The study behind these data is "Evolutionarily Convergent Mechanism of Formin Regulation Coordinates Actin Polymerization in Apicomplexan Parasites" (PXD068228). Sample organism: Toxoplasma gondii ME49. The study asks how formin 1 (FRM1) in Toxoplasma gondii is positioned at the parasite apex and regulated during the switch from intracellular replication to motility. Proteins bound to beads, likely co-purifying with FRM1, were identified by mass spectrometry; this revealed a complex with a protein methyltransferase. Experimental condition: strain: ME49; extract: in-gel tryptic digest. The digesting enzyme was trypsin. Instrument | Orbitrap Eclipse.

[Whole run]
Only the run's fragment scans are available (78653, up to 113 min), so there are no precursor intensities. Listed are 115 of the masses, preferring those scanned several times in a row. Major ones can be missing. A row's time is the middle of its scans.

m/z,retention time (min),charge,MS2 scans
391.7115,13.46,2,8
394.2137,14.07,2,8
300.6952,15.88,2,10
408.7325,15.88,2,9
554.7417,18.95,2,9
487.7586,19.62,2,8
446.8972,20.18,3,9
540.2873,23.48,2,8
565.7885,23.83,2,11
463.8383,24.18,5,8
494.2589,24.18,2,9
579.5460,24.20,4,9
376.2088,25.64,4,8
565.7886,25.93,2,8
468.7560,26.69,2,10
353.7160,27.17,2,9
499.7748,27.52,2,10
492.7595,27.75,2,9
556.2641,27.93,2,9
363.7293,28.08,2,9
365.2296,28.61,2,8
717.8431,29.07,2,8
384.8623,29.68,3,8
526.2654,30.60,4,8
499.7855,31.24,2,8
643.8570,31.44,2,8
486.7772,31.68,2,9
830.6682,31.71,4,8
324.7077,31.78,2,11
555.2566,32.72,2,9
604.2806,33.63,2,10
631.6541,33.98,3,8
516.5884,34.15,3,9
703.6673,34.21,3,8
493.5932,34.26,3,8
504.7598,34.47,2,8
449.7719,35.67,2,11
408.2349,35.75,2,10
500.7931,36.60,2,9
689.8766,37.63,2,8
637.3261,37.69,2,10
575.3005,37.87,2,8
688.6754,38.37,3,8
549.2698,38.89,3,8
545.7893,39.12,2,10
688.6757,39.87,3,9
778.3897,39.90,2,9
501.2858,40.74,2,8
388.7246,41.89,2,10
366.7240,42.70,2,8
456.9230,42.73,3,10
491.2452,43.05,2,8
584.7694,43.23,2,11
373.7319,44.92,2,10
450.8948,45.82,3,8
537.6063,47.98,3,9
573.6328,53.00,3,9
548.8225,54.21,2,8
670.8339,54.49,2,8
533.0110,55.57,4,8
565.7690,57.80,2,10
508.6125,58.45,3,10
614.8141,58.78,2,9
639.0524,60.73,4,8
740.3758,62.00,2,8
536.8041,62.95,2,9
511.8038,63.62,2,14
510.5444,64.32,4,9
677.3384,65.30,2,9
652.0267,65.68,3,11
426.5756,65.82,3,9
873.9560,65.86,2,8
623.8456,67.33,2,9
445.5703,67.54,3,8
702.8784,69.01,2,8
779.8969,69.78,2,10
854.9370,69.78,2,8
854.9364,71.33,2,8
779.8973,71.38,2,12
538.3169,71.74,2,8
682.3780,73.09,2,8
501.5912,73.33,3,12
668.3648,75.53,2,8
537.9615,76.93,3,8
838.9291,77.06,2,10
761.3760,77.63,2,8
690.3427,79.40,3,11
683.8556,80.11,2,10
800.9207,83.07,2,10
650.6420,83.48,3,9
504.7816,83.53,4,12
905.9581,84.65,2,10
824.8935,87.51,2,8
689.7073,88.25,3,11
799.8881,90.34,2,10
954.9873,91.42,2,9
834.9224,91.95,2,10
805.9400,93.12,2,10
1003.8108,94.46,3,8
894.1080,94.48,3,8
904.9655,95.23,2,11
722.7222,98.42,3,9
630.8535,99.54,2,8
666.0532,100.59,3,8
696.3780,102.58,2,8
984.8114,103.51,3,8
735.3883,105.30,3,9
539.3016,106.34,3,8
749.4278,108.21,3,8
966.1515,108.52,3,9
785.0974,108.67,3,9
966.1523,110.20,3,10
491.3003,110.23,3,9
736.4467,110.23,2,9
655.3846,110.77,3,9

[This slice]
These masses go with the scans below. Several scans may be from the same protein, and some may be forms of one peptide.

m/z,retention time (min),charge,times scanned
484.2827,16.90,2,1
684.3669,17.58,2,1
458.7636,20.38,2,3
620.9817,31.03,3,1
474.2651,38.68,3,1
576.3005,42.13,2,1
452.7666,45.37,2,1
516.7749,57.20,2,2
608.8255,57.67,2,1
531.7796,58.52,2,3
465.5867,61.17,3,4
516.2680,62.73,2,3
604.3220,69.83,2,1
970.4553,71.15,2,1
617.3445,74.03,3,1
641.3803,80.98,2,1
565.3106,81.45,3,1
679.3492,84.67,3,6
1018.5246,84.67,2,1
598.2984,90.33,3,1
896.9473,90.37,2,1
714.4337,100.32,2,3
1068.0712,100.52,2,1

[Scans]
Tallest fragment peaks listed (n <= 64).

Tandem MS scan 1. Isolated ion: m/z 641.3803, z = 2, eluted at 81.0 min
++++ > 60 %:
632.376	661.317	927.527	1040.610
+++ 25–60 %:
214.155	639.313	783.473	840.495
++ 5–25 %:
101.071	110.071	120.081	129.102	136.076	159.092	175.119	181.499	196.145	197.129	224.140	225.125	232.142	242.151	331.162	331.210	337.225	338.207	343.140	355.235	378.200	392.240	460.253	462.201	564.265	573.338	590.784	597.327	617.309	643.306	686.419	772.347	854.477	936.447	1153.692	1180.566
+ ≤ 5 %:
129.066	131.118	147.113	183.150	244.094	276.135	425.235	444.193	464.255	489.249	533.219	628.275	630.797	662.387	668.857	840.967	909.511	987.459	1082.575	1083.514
Top hit: QLLSGPLLEVGR - 0.99
Peak identities:
175.119 y1 +R
232.142 y2 +G
331.210 y3 +V
460.253 y4 +E
573.338 y5 +L
686.419 y6 +L
783.473 y7 +P
392.240 y7²⁺
840.495 y8 +G
927.527 y9 +S
1040.610 y10 +L
1153.692 y11 +L
242.151 b2 +QL
355.235 b3 +L
909.511 y9-H2O
224.140 b2-H2O
225.125 b2-NH3
337.225 b3-H2O
338.207 b3-NH3
425.235 b4-NH3
101.071 a1
214.155 a2
632.376 precursor-H2O²⁺
Likely co-fragmented peptide: SSWTPSPPFFQPGEGSSK (3+, m/z 641.64): y1 147.113, y4 378.200, b4 462.201, y6 564.265, y7 661.317, y9 936.447, b9 987.459, y10 1083.514, y11 1180.566

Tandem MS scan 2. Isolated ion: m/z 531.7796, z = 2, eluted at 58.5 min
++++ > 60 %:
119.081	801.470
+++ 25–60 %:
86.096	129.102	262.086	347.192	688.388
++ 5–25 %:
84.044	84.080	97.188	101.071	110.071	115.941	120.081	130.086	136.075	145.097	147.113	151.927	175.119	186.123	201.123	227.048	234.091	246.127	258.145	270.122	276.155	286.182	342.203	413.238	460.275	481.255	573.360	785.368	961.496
Top hit: TC(+57.02)LDLLAEK - 0.99
Peak identities:
147.113 y1 +K
276.155 y2 +E
347.192 y3 +A
460.275 y4 +L
573.360 y5 +L
688.388 y6 +D
801.470 y7 +L
961.496 y8 +C(+57.02)
481.255 y8²⁺
262.086 b2 +TC(+57.02)
129.102 y1-H2O
130.086 y1-NH3
258.145 y2-H2O
234.091 a2
342.203 int(LDL)
413.238 int(DLLA)
84.044 imm(E-H2O)
84.080 imm(K-NH3)
86.096 imm(L/I)

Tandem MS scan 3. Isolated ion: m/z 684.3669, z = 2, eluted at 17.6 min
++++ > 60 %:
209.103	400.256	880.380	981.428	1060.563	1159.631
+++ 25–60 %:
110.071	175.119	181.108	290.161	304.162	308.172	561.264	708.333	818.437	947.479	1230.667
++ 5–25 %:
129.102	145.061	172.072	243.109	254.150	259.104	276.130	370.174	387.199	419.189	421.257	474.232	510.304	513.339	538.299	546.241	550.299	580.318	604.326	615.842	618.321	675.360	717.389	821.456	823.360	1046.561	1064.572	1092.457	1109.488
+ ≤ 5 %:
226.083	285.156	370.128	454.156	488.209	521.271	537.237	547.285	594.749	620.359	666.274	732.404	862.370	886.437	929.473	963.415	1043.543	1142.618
Top hit: HAVLETVAKDER - 0.99
Peak identities:
175.119 y1 +R
304.162 y2 +E
419.189 y3 +D
547.285 y4 +K
618.321 y5 +A
717.389 y6 +V
818.437 y7 +T
947.479 y8 +E
1060.563 y9 +L
1159.631 y10 +V
580.318 y10²⁺
1230.667 y11 +A
615.842 y11²⁺
209.103 b2 +HA
308.172 b3 +V
421.257 b4 +L
550.299 b5 +E
821.456 b8 +TVA
1064.572 b10 +KD
929.473 y8-H2O
1043.543 y9-NH3
290.161 b3-H2O
732.404 b7-H2O
1046.561 b10-H2O
181.108 a2
675.360 precursor-H2O²⁺
400.256 int(TVAK)
110.071 imm(H)
Likely co-fragmented peptide: SGNQTGDFSSPDR (2+, m/z 684.29): b2 145.061, b3 259.104, y3 387.199, y4 474.232, b5 488.209, y5 561.264, y6 708.333, y7 823.360, y8 880.380, y9 981.428, y10 1109.488

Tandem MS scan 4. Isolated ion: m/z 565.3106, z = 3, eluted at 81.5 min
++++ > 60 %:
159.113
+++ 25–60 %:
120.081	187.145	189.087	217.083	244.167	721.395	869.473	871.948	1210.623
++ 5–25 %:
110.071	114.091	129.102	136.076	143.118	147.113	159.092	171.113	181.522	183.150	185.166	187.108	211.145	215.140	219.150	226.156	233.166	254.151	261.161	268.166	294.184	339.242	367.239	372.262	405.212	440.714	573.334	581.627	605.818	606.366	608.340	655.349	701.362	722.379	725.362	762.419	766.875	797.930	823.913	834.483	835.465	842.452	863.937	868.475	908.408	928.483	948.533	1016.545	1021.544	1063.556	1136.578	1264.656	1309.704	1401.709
Top hit: VATLVFDNLDSFKPK - 0.99
Peak identities:
147.113 y1 +K
244.167 y2 +P
372.262 y3 +K
606.366 y5 +SF
721.395 y6 +D
834.483 y7 +L
948.533 y8 +N
1063.556 y9 +D
1210.623 y10 +F
605.818 y10²⁺
1309.704 y11 +V
655.349 y11²⁺
762.419 y13²⁺ +TL
797.930 y14²⁺ +A
171.113 b2 +VA
129.102 y1-H2O
226.156 y2-H2O
254.151 b3-H2O
367.239 b4-H2O
842.452 b8-H2O
143.118 a2
120.081 imm(F)

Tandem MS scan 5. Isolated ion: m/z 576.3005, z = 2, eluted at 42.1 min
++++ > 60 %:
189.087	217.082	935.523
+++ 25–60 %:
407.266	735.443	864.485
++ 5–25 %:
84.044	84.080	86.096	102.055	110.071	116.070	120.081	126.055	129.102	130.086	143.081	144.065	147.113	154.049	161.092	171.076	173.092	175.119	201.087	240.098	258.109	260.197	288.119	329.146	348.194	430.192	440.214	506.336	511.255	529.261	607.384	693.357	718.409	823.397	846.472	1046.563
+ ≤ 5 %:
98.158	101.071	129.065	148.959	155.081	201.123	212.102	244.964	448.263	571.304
Top hit: SEAEQTVFLK - 0.99
Peak identities:
147.113 y1 +K
260.197 y2 +L
407.266 y3 +F
506.336 y4 +V
607.384 y5 +T
735.443 y6 +Q
864.485 y7 +E
935.523 y8 +A
217.082 b2 +SE
288.119 b3 +A
129.102 y1-H2O
130.086 y1-NH3
718.409 y6-NH3
846.472 y7-H2O
1046.563 y9-H2O
189.087 a2
173.092 int(EA-CO)
201.087 int(EA)
201.123 int(TV)
240.098 int(EQ-H2O)
258.109 int(EQ)
329.146 int(AEQ)
348.194 int(TVF)
430.192 int(AEQT)
84.044 imm(E-H2O)
84.080 imm(K-NH3)
86.096 imm(L/I)
101.071 imm(Q)
102.055 imm(E)
120.081 imm(F)

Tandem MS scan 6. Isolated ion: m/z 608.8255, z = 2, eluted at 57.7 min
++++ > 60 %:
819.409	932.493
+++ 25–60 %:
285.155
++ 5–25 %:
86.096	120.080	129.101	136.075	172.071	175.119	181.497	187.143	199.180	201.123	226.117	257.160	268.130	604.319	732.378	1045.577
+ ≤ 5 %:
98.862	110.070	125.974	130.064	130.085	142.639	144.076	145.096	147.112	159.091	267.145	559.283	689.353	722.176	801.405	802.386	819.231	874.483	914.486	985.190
Top hit: NGLISQGSWVR - 0.99
Peak identities:
175.119 y1 +R
604.319 y5
732.378 y6 +Q
819.409 y7 +S
932.493 y8 +I
1045.577 y9 +L
172.071 b2 +NG
285.155 b3 +L
801.405 y7-H2O
802.386 y7-NH3
914.486 y8-H2O
267.145 b3-H2O
268.130 b3-NH3
144.076 a2
257.160 a3
201.123 int(IS)
86.096 imm(L/I)
159.091 imm(W)

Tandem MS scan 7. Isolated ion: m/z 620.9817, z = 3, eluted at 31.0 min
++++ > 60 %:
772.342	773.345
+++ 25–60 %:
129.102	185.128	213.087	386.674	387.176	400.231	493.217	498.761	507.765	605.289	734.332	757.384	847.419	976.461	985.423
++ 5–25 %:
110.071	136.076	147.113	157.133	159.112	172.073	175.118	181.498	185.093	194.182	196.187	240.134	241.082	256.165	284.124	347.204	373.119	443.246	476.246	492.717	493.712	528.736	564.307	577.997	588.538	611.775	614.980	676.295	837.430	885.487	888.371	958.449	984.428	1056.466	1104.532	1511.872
Top hit: DVANLMIEKLTDDIDR - 0.70; DVANLMIKELTDDIDR - 0.05
Two adjacent residues could be the other way round.
Peak identities, taking the likeliest candidate:
175.118 y1 +R
734.332 y6
847.419 y7 +L
1104.532 y9 +EK
757.384 b7
507.765 b9²⁺ +EK
564.307 b10²⁺ +L
498.761 b9-H2O²⁺
614.980 precursor-H2O³⁺

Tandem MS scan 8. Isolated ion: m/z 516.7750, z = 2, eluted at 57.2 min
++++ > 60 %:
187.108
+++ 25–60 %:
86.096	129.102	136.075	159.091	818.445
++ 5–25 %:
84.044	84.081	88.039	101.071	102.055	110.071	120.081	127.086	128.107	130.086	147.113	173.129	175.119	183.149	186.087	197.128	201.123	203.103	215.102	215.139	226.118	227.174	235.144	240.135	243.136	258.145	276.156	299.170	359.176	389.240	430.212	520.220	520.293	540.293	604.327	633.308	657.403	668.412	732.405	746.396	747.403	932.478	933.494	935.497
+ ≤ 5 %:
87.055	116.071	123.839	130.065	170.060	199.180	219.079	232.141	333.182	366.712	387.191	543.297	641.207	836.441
Top hit: DVANLMIEK - 0.99
Peak identities:
147.113 y1 +K
276.156 y2 +E
389.240 y3 +I
747.403 y6 +NLM
818.445 y7 +A
215.102 b2 +DV
129.102 y1-H2O
130.086 y1-NH3
88.039 a1
187.108 a2
258.145 a3
299.170 int(ANL)
359.176 int(NLM)
430.212 int(ANLM)
84.044 imm(E-H2O)
84.081 imm(K-NH3)
86.096 imm(L/I)
87.055 imm(N)
102.055 imm(E)

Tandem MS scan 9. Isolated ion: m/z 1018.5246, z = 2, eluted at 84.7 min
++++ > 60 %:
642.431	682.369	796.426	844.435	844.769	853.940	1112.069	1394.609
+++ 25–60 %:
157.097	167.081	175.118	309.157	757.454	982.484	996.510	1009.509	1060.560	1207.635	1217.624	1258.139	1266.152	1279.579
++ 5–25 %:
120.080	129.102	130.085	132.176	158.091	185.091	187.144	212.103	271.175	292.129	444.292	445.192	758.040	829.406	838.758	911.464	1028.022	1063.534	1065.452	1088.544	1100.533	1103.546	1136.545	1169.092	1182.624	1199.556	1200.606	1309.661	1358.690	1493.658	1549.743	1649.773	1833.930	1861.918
Top hit: LTDDIDRFTSDDVVGVLR - 0.90
Peak identities:
175.118 y1 +R
444.292 y4 +GVL
642.431 y6 +VV
757.454 y7 +D
1060.560 y10 +TSD
1207.635 y11 +F
682.369 y12²⁺ +R
796.426 y14²⁺ +ID
853.940 y15²⁺ +D
445.192 b4
829.406 b7 +IDR
1279.579 b11
1394.609 b12 +D
1649.773 b15 +VVG
1861.918 b17 +VL
158.091 y1-NH3
271.175 y2-NH3
187.144 a2
1833.930 a17
1009.509 precursor-H2O²⁺
129.102 int(VG-CO)
157.097 int(VG)
120.080 imm(F)

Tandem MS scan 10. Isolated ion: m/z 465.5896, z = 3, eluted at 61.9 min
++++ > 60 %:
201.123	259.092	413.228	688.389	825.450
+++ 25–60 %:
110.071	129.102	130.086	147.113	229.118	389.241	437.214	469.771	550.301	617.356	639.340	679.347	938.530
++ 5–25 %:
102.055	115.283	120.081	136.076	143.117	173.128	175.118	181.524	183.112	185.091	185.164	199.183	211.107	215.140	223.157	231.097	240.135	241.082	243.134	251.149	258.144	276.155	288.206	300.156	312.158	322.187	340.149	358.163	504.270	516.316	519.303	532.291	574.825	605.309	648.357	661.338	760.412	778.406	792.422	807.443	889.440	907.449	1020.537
Top hit: VEEVIHALDLEK - 0.99
Peak identities:
147.113 y1 +K
276.155 y2 +E
389.241 y3 +L
504.270 y4 +D
617.356 y5 +L
688.389 y6 +A
825.450 y7 +H
413.228 y7²⁺
938.530 y8 +I
469.771 y8²⁺
519.303 y9²⁺ +V
648.357 y11²⁺ +EE
229.118 b2 +VE
358.163 b3 +E
778.406 b7
129.102 y1-H2O
130.086 y1-NH3
258.144 y2-H2O
807.443 y7-H2O
574.825 y10-H2O²⁺
639.340 y11-H2O²⁺
211.107 b2-H2O
340.149 b3-H2O
760.412 b7-H2O
201.123 a2
215.140 int(LE-CO)
223.157 int(IH-CO)
231.097 int(EE-CO)
241.082 int(EE-H2O)
243.134 int(LE)
251.149 int(IH)
259.092 int(EE)
300.156 int(ALD)
322.187 int(IHA)
437.214 int(HALD)
102.055 imm(E)
110.071 imm(H)

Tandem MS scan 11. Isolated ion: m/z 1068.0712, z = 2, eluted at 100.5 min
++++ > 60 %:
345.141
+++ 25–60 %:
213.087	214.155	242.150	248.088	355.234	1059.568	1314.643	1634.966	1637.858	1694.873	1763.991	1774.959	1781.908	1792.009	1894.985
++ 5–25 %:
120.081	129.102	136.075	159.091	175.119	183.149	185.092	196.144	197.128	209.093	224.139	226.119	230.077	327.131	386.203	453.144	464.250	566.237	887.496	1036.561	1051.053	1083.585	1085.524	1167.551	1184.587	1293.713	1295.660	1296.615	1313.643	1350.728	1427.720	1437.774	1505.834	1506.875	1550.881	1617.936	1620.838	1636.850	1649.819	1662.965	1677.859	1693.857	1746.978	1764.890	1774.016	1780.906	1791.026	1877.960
Relative to scan 1, the neutral mass is about 853.38 Da heavier. Shared peaks include that scan's b2 and b3. Shifted by that mass: scan 1's y2 to 1085.524 (y10 here), y3 to 1184.587 (y11 here), y4 to 1313.643 (y12 here), y7 to 1636.850 (y15 here), y9 to 1780.906 (y17 here).
Top hit: QLLSGPLLEVGRLEGVEPDN - 0.90
Peak identities:
248.088 y2 +DN
345.141 y3 +P
1085.524 y10
1184.587 y11 +V
1313.643 y12 +E
1636.850 y15 +PLL
1780.906 y17 +SG
242.150 b2 +QL
355.234 b3 +L
230.077 y2-H2O
327.131 y3-H2O
1167.551 y11-NH3
1296.615 y12-NH3
224.139 b2-H2O
887.496 b17-NH3²⁺
214.155 a2
1059.568 precursor-NH3²⁺
1314.643 y12+i

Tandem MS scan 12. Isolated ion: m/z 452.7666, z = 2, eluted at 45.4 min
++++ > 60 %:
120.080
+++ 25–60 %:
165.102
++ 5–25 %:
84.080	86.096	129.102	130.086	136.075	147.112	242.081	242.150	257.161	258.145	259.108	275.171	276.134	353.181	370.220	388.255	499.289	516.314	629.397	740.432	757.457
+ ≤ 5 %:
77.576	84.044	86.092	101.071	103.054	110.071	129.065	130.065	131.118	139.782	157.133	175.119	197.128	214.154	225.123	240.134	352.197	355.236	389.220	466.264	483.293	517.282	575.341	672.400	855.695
Top hit: FQLQIQK - 0.99
Peak identities:
147.112 y1 +K
275.171 y2 +Q
388.255 y3 +I
516.314 y4 +Q
629.397 y5 +L
757.457 y6 +Q
276.134 b2 +FQ
389.220 b3 +L
129.102 y1-H2O
130.086 y1-NH3
257.161 y2-H2O
258.145 y2-NH3
499.289 y4-NH3
740.432 y6-NH3
259.108 b2-NH3
214.154 int(QL-CO)
242.150 int(QL)
355.236 int(LQI)
483.293 int(QLQI)
84.044 imm(Q-NH3)
84.080 imm(K-NH3)
86.096 imm(L/I)
101.071 imm(Q)
120.080 imm(F)

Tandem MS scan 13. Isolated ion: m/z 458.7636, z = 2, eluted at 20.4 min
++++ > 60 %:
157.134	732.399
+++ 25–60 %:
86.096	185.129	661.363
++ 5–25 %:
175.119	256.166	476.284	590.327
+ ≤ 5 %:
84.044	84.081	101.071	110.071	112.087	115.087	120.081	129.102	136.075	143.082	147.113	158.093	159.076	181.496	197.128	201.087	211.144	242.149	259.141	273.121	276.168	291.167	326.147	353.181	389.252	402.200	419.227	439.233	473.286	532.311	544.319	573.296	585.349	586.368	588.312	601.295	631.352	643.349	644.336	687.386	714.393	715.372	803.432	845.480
Top hit: ALAANSITR - 0.99
Peak identities:
175.119 y1 +R
276.168 y2 +T
389.252 y3 +I
476.284 y4 +S
590.327 y5 +N
661.363 y6 +A
732.399 y7 +A
845.480 y8 +L
185.129 b2 +AL
256.166 b3 +A
158.093 y1-NH3
259.141 y2-NH3
573.296 y5-NH3
643.349 y6-H2O
644.336 y6-NH3
714.393 y7-H2O
715.372 y7-NH3
157.134 a2
115.087 int(AA-CO)
143.082 int(AA)
273.121 int(ANS)
86.096 imm(L/I)
112.087 imm(R-NH3)

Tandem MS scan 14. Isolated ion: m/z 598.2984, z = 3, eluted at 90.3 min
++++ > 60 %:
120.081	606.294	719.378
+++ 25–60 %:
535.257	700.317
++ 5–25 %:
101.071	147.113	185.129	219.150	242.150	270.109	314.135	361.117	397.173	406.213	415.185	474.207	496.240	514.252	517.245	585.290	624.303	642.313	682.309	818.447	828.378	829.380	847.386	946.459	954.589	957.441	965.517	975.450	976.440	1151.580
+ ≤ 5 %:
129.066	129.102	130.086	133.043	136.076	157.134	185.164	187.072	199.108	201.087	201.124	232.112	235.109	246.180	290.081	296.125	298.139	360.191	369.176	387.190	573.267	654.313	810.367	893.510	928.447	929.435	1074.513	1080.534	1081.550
Top hit: GAPTDTVADFVLAEC(+57.02)VK - 0.99
Peak identities:
147.113 y1 +K
246.180 y2 +V
406.213 y3 +C(+57.02)
535.257 y4 +E
606.294 y5 +A
719.378 y6 +L
360.191 y6²⁺
818.447 y7 +V
965.517 y8 +F
1080.534 y9 +D
1151.580 y10 +A
129.066 b2 +GA
642.313 b7
828.378 b9 +AD
975.450 b10 +F
1074.513 b11 +V
129.102 y1-H2O
130.086 y1-NH3
517.245 y4-H2O
624.303 b7-H2O
810.367 b9-H2O
957.441 b10-H2O
101.071 a2
157.134 int(LA-CO)
185.129 int(LA)
187.072 int(AD)
199.108 int(PT)
201.087 int(AE)
201.124 int(TV)
290.081 int(EC(+57.02))
296.125 int(PTD-H2O)
314.135 int(PTD)
361.117 int(AEC(+57.02))
387.190 int(DTVA)
415.185 int(PTDT)
474.207 int(LAEC(+57.02))
514.252 int(PTDTV)
585.290 int(PTDTVA)
120.081 imm(F)
133.043 imm(C(cam))
829.380 b9+i

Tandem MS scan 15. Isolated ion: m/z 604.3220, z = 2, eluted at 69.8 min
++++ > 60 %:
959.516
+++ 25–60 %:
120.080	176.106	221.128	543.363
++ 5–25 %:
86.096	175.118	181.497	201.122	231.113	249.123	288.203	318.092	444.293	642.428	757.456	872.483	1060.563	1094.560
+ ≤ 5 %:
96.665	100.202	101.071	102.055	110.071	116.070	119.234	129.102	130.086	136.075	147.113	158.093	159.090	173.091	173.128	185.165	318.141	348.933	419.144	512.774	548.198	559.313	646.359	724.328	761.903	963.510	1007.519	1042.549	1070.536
Compared with scan 9, this peptide measures about 828.41 Da lighter. Recurring here: scan 9's y1, y4, y6, y7 and y10.
Top hit: FTSDDVVGVLR - 0.99
Peak identities:
175.118 y1 +R
288.203 y2 +L
444.293 y4 +GV
543.363 y5 +V
642.428 y6 +V
757.456 y7 +D
872.483 y8 +D
959.516 y9 +S
1060.563 y10 +T
249.123 b2 +FT
158.093 y1-NH3
1042.549 y10-H2O
231.113 b2-H2O
318.141 b3-H2O
548.198 b5-H2O
221.128 a2
318.092 int(SDD)
419.144 int(TSDD)
86.096 imm(L/I)
120.080 imm(F)

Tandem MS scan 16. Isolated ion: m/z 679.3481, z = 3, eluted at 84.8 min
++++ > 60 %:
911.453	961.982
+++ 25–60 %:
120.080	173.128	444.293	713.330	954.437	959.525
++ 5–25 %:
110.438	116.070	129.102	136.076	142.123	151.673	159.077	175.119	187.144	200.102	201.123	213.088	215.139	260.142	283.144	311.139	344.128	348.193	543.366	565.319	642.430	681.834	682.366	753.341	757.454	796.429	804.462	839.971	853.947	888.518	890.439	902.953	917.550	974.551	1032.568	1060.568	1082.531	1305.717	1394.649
The same neutral mass as scan 9, in a different charge state and at about the same time. Recurring here: scan 9's y1, y4, y6, y7, y10, y12²⁺, y14²⁺ and y15²⁺.
Top hit: LTDDIDRFTSDDVVGVLR - 0.99
Peak identities:
175.119 y1 +R
444.293 y4 +GVL
543.366 y5 +V
642.430 y6 +V
757.454 y7 +D
959.525 y9 +SD
1060.568 y10 +T
682.366 y12²⁺ +RF
796.429 y14²⁺ +ID
853.947 y15²⁺ +D
911.453 y16²⁺ +D
961.982 y17²⁺ +T
215.139 b2 +LT
902.953 y16-NH3²⁺
187.144 a2
120.080 imm(F)

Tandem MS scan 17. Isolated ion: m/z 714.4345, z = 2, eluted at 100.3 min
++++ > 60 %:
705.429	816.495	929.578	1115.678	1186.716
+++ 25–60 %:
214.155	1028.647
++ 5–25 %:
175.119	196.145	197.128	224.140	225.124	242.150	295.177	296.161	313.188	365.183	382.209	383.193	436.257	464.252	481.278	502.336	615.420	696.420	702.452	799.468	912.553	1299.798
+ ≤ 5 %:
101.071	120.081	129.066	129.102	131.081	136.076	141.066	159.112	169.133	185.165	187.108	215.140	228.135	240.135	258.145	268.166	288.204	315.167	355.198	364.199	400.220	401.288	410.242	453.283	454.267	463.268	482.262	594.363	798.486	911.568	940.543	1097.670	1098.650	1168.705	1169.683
Top hit: QLASVLNSLTLLR - 0.99
Peak identities:
175.119 y1 +R
288.204 y2 +L
401.288 y3 +L
502.336 y4 +T
615.420 y5 +L
702.452 y6 +S
816.495 y7 +N
929.578 y8 +L
1028.647 y9 +V
1115.678 y10 +S
1186.716 y11 +A
1299.798 y12 +L
242.150 b2 +QL
313.188 b3 +A
400.220 b4 +S
798.486 y7-H2O
799.468 y7-NH3
911.568 y8-H2O
912.553 y8-NH3
1097.670 y10-H2O
1098.650 y10-NH3
1168.705 y11-H2O
1169.683 y11-NH3
224.140 b2-H2O
225.124 b2-NH3
295.177 b3-H2O
296.161 b3-NH3
382.209 b4-H2O
383.193 b4-NH3
481.278 b5-H2O
482.262 b5-NH3
594.363 b6-H2O
101.071 a1
214.155 a2
705.429 precursor-H2O²⁺
159.112 int(SV-CO)
187.108 int(SV)
197.128 int(LT-H2O)
215.140 int(LT)
228.135 int(LN)
240.135 int(ASV-H2O)
258.145 int(ASV)
315.167 int(LNS)

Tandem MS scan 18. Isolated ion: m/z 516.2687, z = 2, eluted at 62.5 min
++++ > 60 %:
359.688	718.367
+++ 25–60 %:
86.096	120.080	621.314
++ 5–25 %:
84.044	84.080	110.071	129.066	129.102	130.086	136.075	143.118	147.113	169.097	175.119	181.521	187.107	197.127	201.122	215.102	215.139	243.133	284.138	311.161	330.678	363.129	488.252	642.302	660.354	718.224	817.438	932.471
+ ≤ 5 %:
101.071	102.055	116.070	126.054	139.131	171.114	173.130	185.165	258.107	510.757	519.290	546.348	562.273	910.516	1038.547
Top hit: VDVPPYWR - 0.99
Peak identities:
175.119 y1 +R
621.314 y4 +PYW
311.161 y4²⁺
718.367 y5 +P
359.688 y5²⁺
817.438 y6 +V
932.471 y7 +D
215.102 b2 +VD
187.107 a2
197.127 int(VP)
136.075 imm(Y)

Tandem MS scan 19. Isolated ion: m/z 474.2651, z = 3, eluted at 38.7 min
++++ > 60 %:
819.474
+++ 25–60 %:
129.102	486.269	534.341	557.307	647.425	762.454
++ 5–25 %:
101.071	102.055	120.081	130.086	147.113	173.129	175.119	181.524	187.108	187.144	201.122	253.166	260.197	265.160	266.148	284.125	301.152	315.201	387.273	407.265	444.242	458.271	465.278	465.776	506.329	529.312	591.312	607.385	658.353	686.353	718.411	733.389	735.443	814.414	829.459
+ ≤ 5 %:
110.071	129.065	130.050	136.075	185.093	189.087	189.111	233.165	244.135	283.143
Against scan 5, the neutral mass is about 269.19 Da heavier. Shared peaks include scan 5's y1, y2, y3, y4, y5 and y6. Shifted by that mass: scan 5's b2 to 486.269 (b4 here), b3 to 557.307 (b5 here).
Top hit: LRSEAEQTVFLK - 0.99
Peak identities:
147.113 y1 +K
260.197 y2 +L
407.265 y3 +F
506.329 y4 +V
607.385 y5 +T
735.443 y6 +Q
486.269 b4
557.307 b5 +A
686.353 b6 +E
814.414 b7 +Q
129.102 y1-H2O
130.086 y1-NH3
718.411 y6-NH3
253.166 b2-NH3
458.271 a4
529.312 a5
658.353 a6
101.071 imm(Q)
102.055 imm(E)
120.081 imm(F)
Likely co-fragmented peptide: KGDLFLVR (2+, m/z 474.29): y1 175.119, b3 301.152, y3 387.273, y4 534.341, y5 647.425, y6 762.454, y7 819.474

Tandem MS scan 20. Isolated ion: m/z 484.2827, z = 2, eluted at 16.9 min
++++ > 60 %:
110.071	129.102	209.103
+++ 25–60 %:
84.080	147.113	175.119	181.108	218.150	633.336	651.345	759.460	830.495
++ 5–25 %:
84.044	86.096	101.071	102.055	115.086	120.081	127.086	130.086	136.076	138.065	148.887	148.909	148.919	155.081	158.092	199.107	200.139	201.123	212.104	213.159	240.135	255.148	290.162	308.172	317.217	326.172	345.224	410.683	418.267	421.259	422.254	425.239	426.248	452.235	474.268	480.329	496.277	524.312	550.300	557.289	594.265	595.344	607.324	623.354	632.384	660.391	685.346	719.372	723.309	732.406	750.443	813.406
Relative to scan 3, the neutral mass is about 400.17 Da lighter. Shared peaks include scan 3's b2, b3, b4 and b5. Shifted by that mass: that scan's y4 to 147.113 (y1 here), y5 to 218.150 (y2 here), y6 to 317.217 (y3 here), y7 to 418.267 (y4 here), y9 to 660.391 (y6 here).
Top hit: HAVLETVAK - 0.99
Peak identities:
147.113 y1 +K
218.150 y2 +A
317.217 y3 +V
418.267 y4 +T
660.391 y6 +LE
759.460 y7 +V
830.495 y8 +A
209.103 b2 +HA
308.172 b3 +V
421.259 b4 +L
550.300 b5 +E
651.345 b6 +T
326.172 b6²⁺
129.102 y1-H2O
130.086 y1-NH3
200.139 y2-H2O
201.123 y2-NH3
290.162 b3-H2O
633.336 b6-H2O
732.406 b7-H2O
181.108 a2
623.354 a6
213.159 int(VL)
84.044 imm(E-H2O)
84.080 imm(K-NH3)
86.096 imm(L/I)
102.055 imm(E)
110.071 imm(H)

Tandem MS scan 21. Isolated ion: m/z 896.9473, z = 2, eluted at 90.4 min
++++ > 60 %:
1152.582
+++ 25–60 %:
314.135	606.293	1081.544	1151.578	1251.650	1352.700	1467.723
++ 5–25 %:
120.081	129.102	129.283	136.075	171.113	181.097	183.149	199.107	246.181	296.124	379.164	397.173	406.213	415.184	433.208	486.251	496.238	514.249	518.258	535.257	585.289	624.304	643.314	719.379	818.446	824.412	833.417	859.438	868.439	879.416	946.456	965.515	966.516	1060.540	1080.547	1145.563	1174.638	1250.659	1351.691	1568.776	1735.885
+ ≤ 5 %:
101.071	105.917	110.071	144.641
The same neutral mass as scan 14, in a different charge state and at about the same time. Recurring here: that scan's y3, y4, y5, y6, y7, y8, y9 and y10.
Top hit: GAPTDTVADFVLAEC(+57.02)VK - 0.99
Peak identities:
246.181 y2 +VK
406.213 y3 +C(+57.02)
535.257 y4 +E
606.293 y5 +A
719.379 y6 +L
818.446 y7 +V
965.515 y8 +F
1080.547 y9 +D
1151.578 y10 +A
1250.659 y11 +V
1351.691 y12 +T
1735.885 y16
868.439 y16²⁺
129.102 y1-H2O
824.412 y15-NH3²⁺
859.438 y16-H2O²⁺
624.304 b7-H2O
101.071 a2
296.124 int(PTD-H2O)
314.135 int(PTD)
415.184 int(PTDT)
433.208 int(VADF)
514.249 int(PTDTV)
585.289 int(PTDTVA)
120.081 imm(F)

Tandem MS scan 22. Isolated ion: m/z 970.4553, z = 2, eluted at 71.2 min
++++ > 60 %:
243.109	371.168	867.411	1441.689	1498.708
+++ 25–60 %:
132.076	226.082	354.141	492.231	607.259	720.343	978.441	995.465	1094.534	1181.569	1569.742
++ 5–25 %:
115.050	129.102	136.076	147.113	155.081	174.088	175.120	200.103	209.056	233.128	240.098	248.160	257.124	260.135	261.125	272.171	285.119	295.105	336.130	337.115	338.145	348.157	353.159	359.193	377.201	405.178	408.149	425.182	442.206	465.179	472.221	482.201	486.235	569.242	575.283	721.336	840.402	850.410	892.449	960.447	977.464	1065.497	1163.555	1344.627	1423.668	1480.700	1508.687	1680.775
Top hit: NQQAGPYSVQFLDDETK - 0.99
Peak identities:
147.113 y1 +K
248.160 y2 +T
377.201 y3 +E
492.231 y4 +D
607.259 y5 +D
720.343 y6 +L
867.411 y7 +F
995.465 y8 +Q
1094.534 y9 +V
1181.569 y10 +S
1344.627 y11 +Y
1441.689 y12 +P
721.336 y12²⁺
1498.708 y13 +G
1569.742 y14 +A
243.109 b2 +NQ
371.168 b3 +Q
442.206 b4 +A
129.102 y1-H2O
359.193 y3-H2O
977.464 y8-H2O
978.441 y8-NH3
1163.555 y10-H2O
1423.668 y12-H2O
1480.700 y13-H2O
1680.775 y15-NH3
840.402 y15-H2O²⁺
226.082 b2-NH3
353.159 b3-H2O
354.141 b3-NH3
425.182 b4-NH3
482.201 b5-NH3
155.081 int(GP)
200.103 int(QA)
233.128 int(PY-CO)
257.124 int(QQ)
261.125 int(PY)
348.157 int(PYS)
405.178 int(GPYS)
575.283 int(PYSVQ)
136.076 imm(Y)

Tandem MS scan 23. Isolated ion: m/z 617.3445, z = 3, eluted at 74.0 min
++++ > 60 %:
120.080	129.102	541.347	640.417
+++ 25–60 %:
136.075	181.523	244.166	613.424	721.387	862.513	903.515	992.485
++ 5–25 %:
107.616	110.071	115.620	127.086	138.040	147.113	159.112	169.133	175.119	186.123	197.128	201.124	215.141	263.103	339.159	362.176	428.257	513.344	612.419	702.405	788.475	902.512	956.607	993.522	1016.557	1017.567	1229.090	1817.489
Against scan 4, this peptide measures about 156.10 Da heavier. Recurring here: that scan's y1, y2 and y6.
Top hit: RVATLVFDNLDSFKPK - 0.99
Peak identities:
147.113 y1 +K
244.166 y2 +P
721.387 y6
541.347 b5
640.417 b6 +V
902.512 b8 +FD
1016.557 b9 +N
129.102 y1-H2O
120.080 b2-NH3²⁺
612.419 a6
1017.567 b9+i

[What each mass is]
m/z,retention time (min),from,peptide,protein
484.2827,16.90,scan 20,HAVLETVAK,RAP domain-containing protein (S8EW79)
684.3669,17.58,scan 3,HAVLETVAKDER,RAP domain-containing protein (S8EW79)
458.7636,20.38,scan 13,ALAANSITR,RAP domain-containing protein (S8EW79)
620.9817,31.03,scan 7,DVANLMIEKLTDDIDR (uncertain),"RAP domain-containing protein (S8EW79), if the peptide is right"
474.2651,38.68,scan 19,LRSEAEQTVFLK,RAP domain-containing protein (S8EW79)
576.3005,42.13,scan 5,SEAEQTVFLK,RAP domain-containing protein (S8EW79)
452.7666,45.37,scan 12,FQLQIQK,RAP domain-containing protein (S8EW79)
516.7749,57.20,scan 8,DVANLMIEK,RAP domain-containing protein (S8EW79)
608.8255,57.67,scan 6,NGLISQGSWVR,RAP domain-containing protein (S8EW79)
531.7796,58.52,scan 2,TC(+57.02)LDLLAEK,RAP domain-containing protein (S8EW79)
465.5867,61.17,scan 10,VEEVIHALDLEK,RAP domain-containing protein (S8EW79)
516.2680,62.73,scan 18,VDVPPYWR,RAP domain-containing protein (S8EW79)
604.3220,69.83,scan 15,FTSDDVVGVLR,RAP domain-containing protein (S8EW79)
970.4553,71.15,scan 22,NQQAGPYSVQFLDDETK,RAP domain-containing protein (S8EW79)
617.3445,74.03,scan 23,RVATLVFDNLDSFKPK,RAP domain-containing protein (S8EW79)
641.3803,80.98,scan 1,QLLSGPLLEVGR,RAP domain-containing protein (S8EW79)
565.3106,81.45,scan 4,VATLVFDNLDSFKPK,RAP domain-containing protein (S8EW79)
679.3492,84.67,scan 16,LTDDIDRFTSDDVVGVLR,RAP domain-containing protein (S8EW79)
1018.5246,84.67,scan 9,LTDDIDRFTSDDVVGVLR,RAP domain-containing protein (S8EW79)
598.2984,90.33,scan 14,GAPTDTVADFVLAEC(+57.02)VK,RAP domain-containing protein (S8EW79)
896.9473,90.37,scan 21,GAPTDTVADFVLAEC(+57.02)VK,RAP domain-containing protein (S8EW79)
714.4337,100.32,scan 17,QLASVLNSLTLLR,RAP domain-containing protein (S8EW79)
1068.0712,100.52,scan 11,QLLSGPLLEVGRLEGVEPDN,RAP domain-containing protein (S8EW79)

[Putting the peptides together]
- Scans 1, 2, 3, 4, 5, 6, 8, 9, 10, 11, 12, 13, 14, 15, 16, 17, 18, 19, 20, 21, 22 and 23: 20 peptides of RAP domain-containing protein (TGME49_237010, S8EW79). These scans cover residues 193-204, 276-292, 318-353, 359-387, 433-452, 495-506, 511-518, 552-575 and 614-645 of its 645 residues. Scan 7 may belong here too.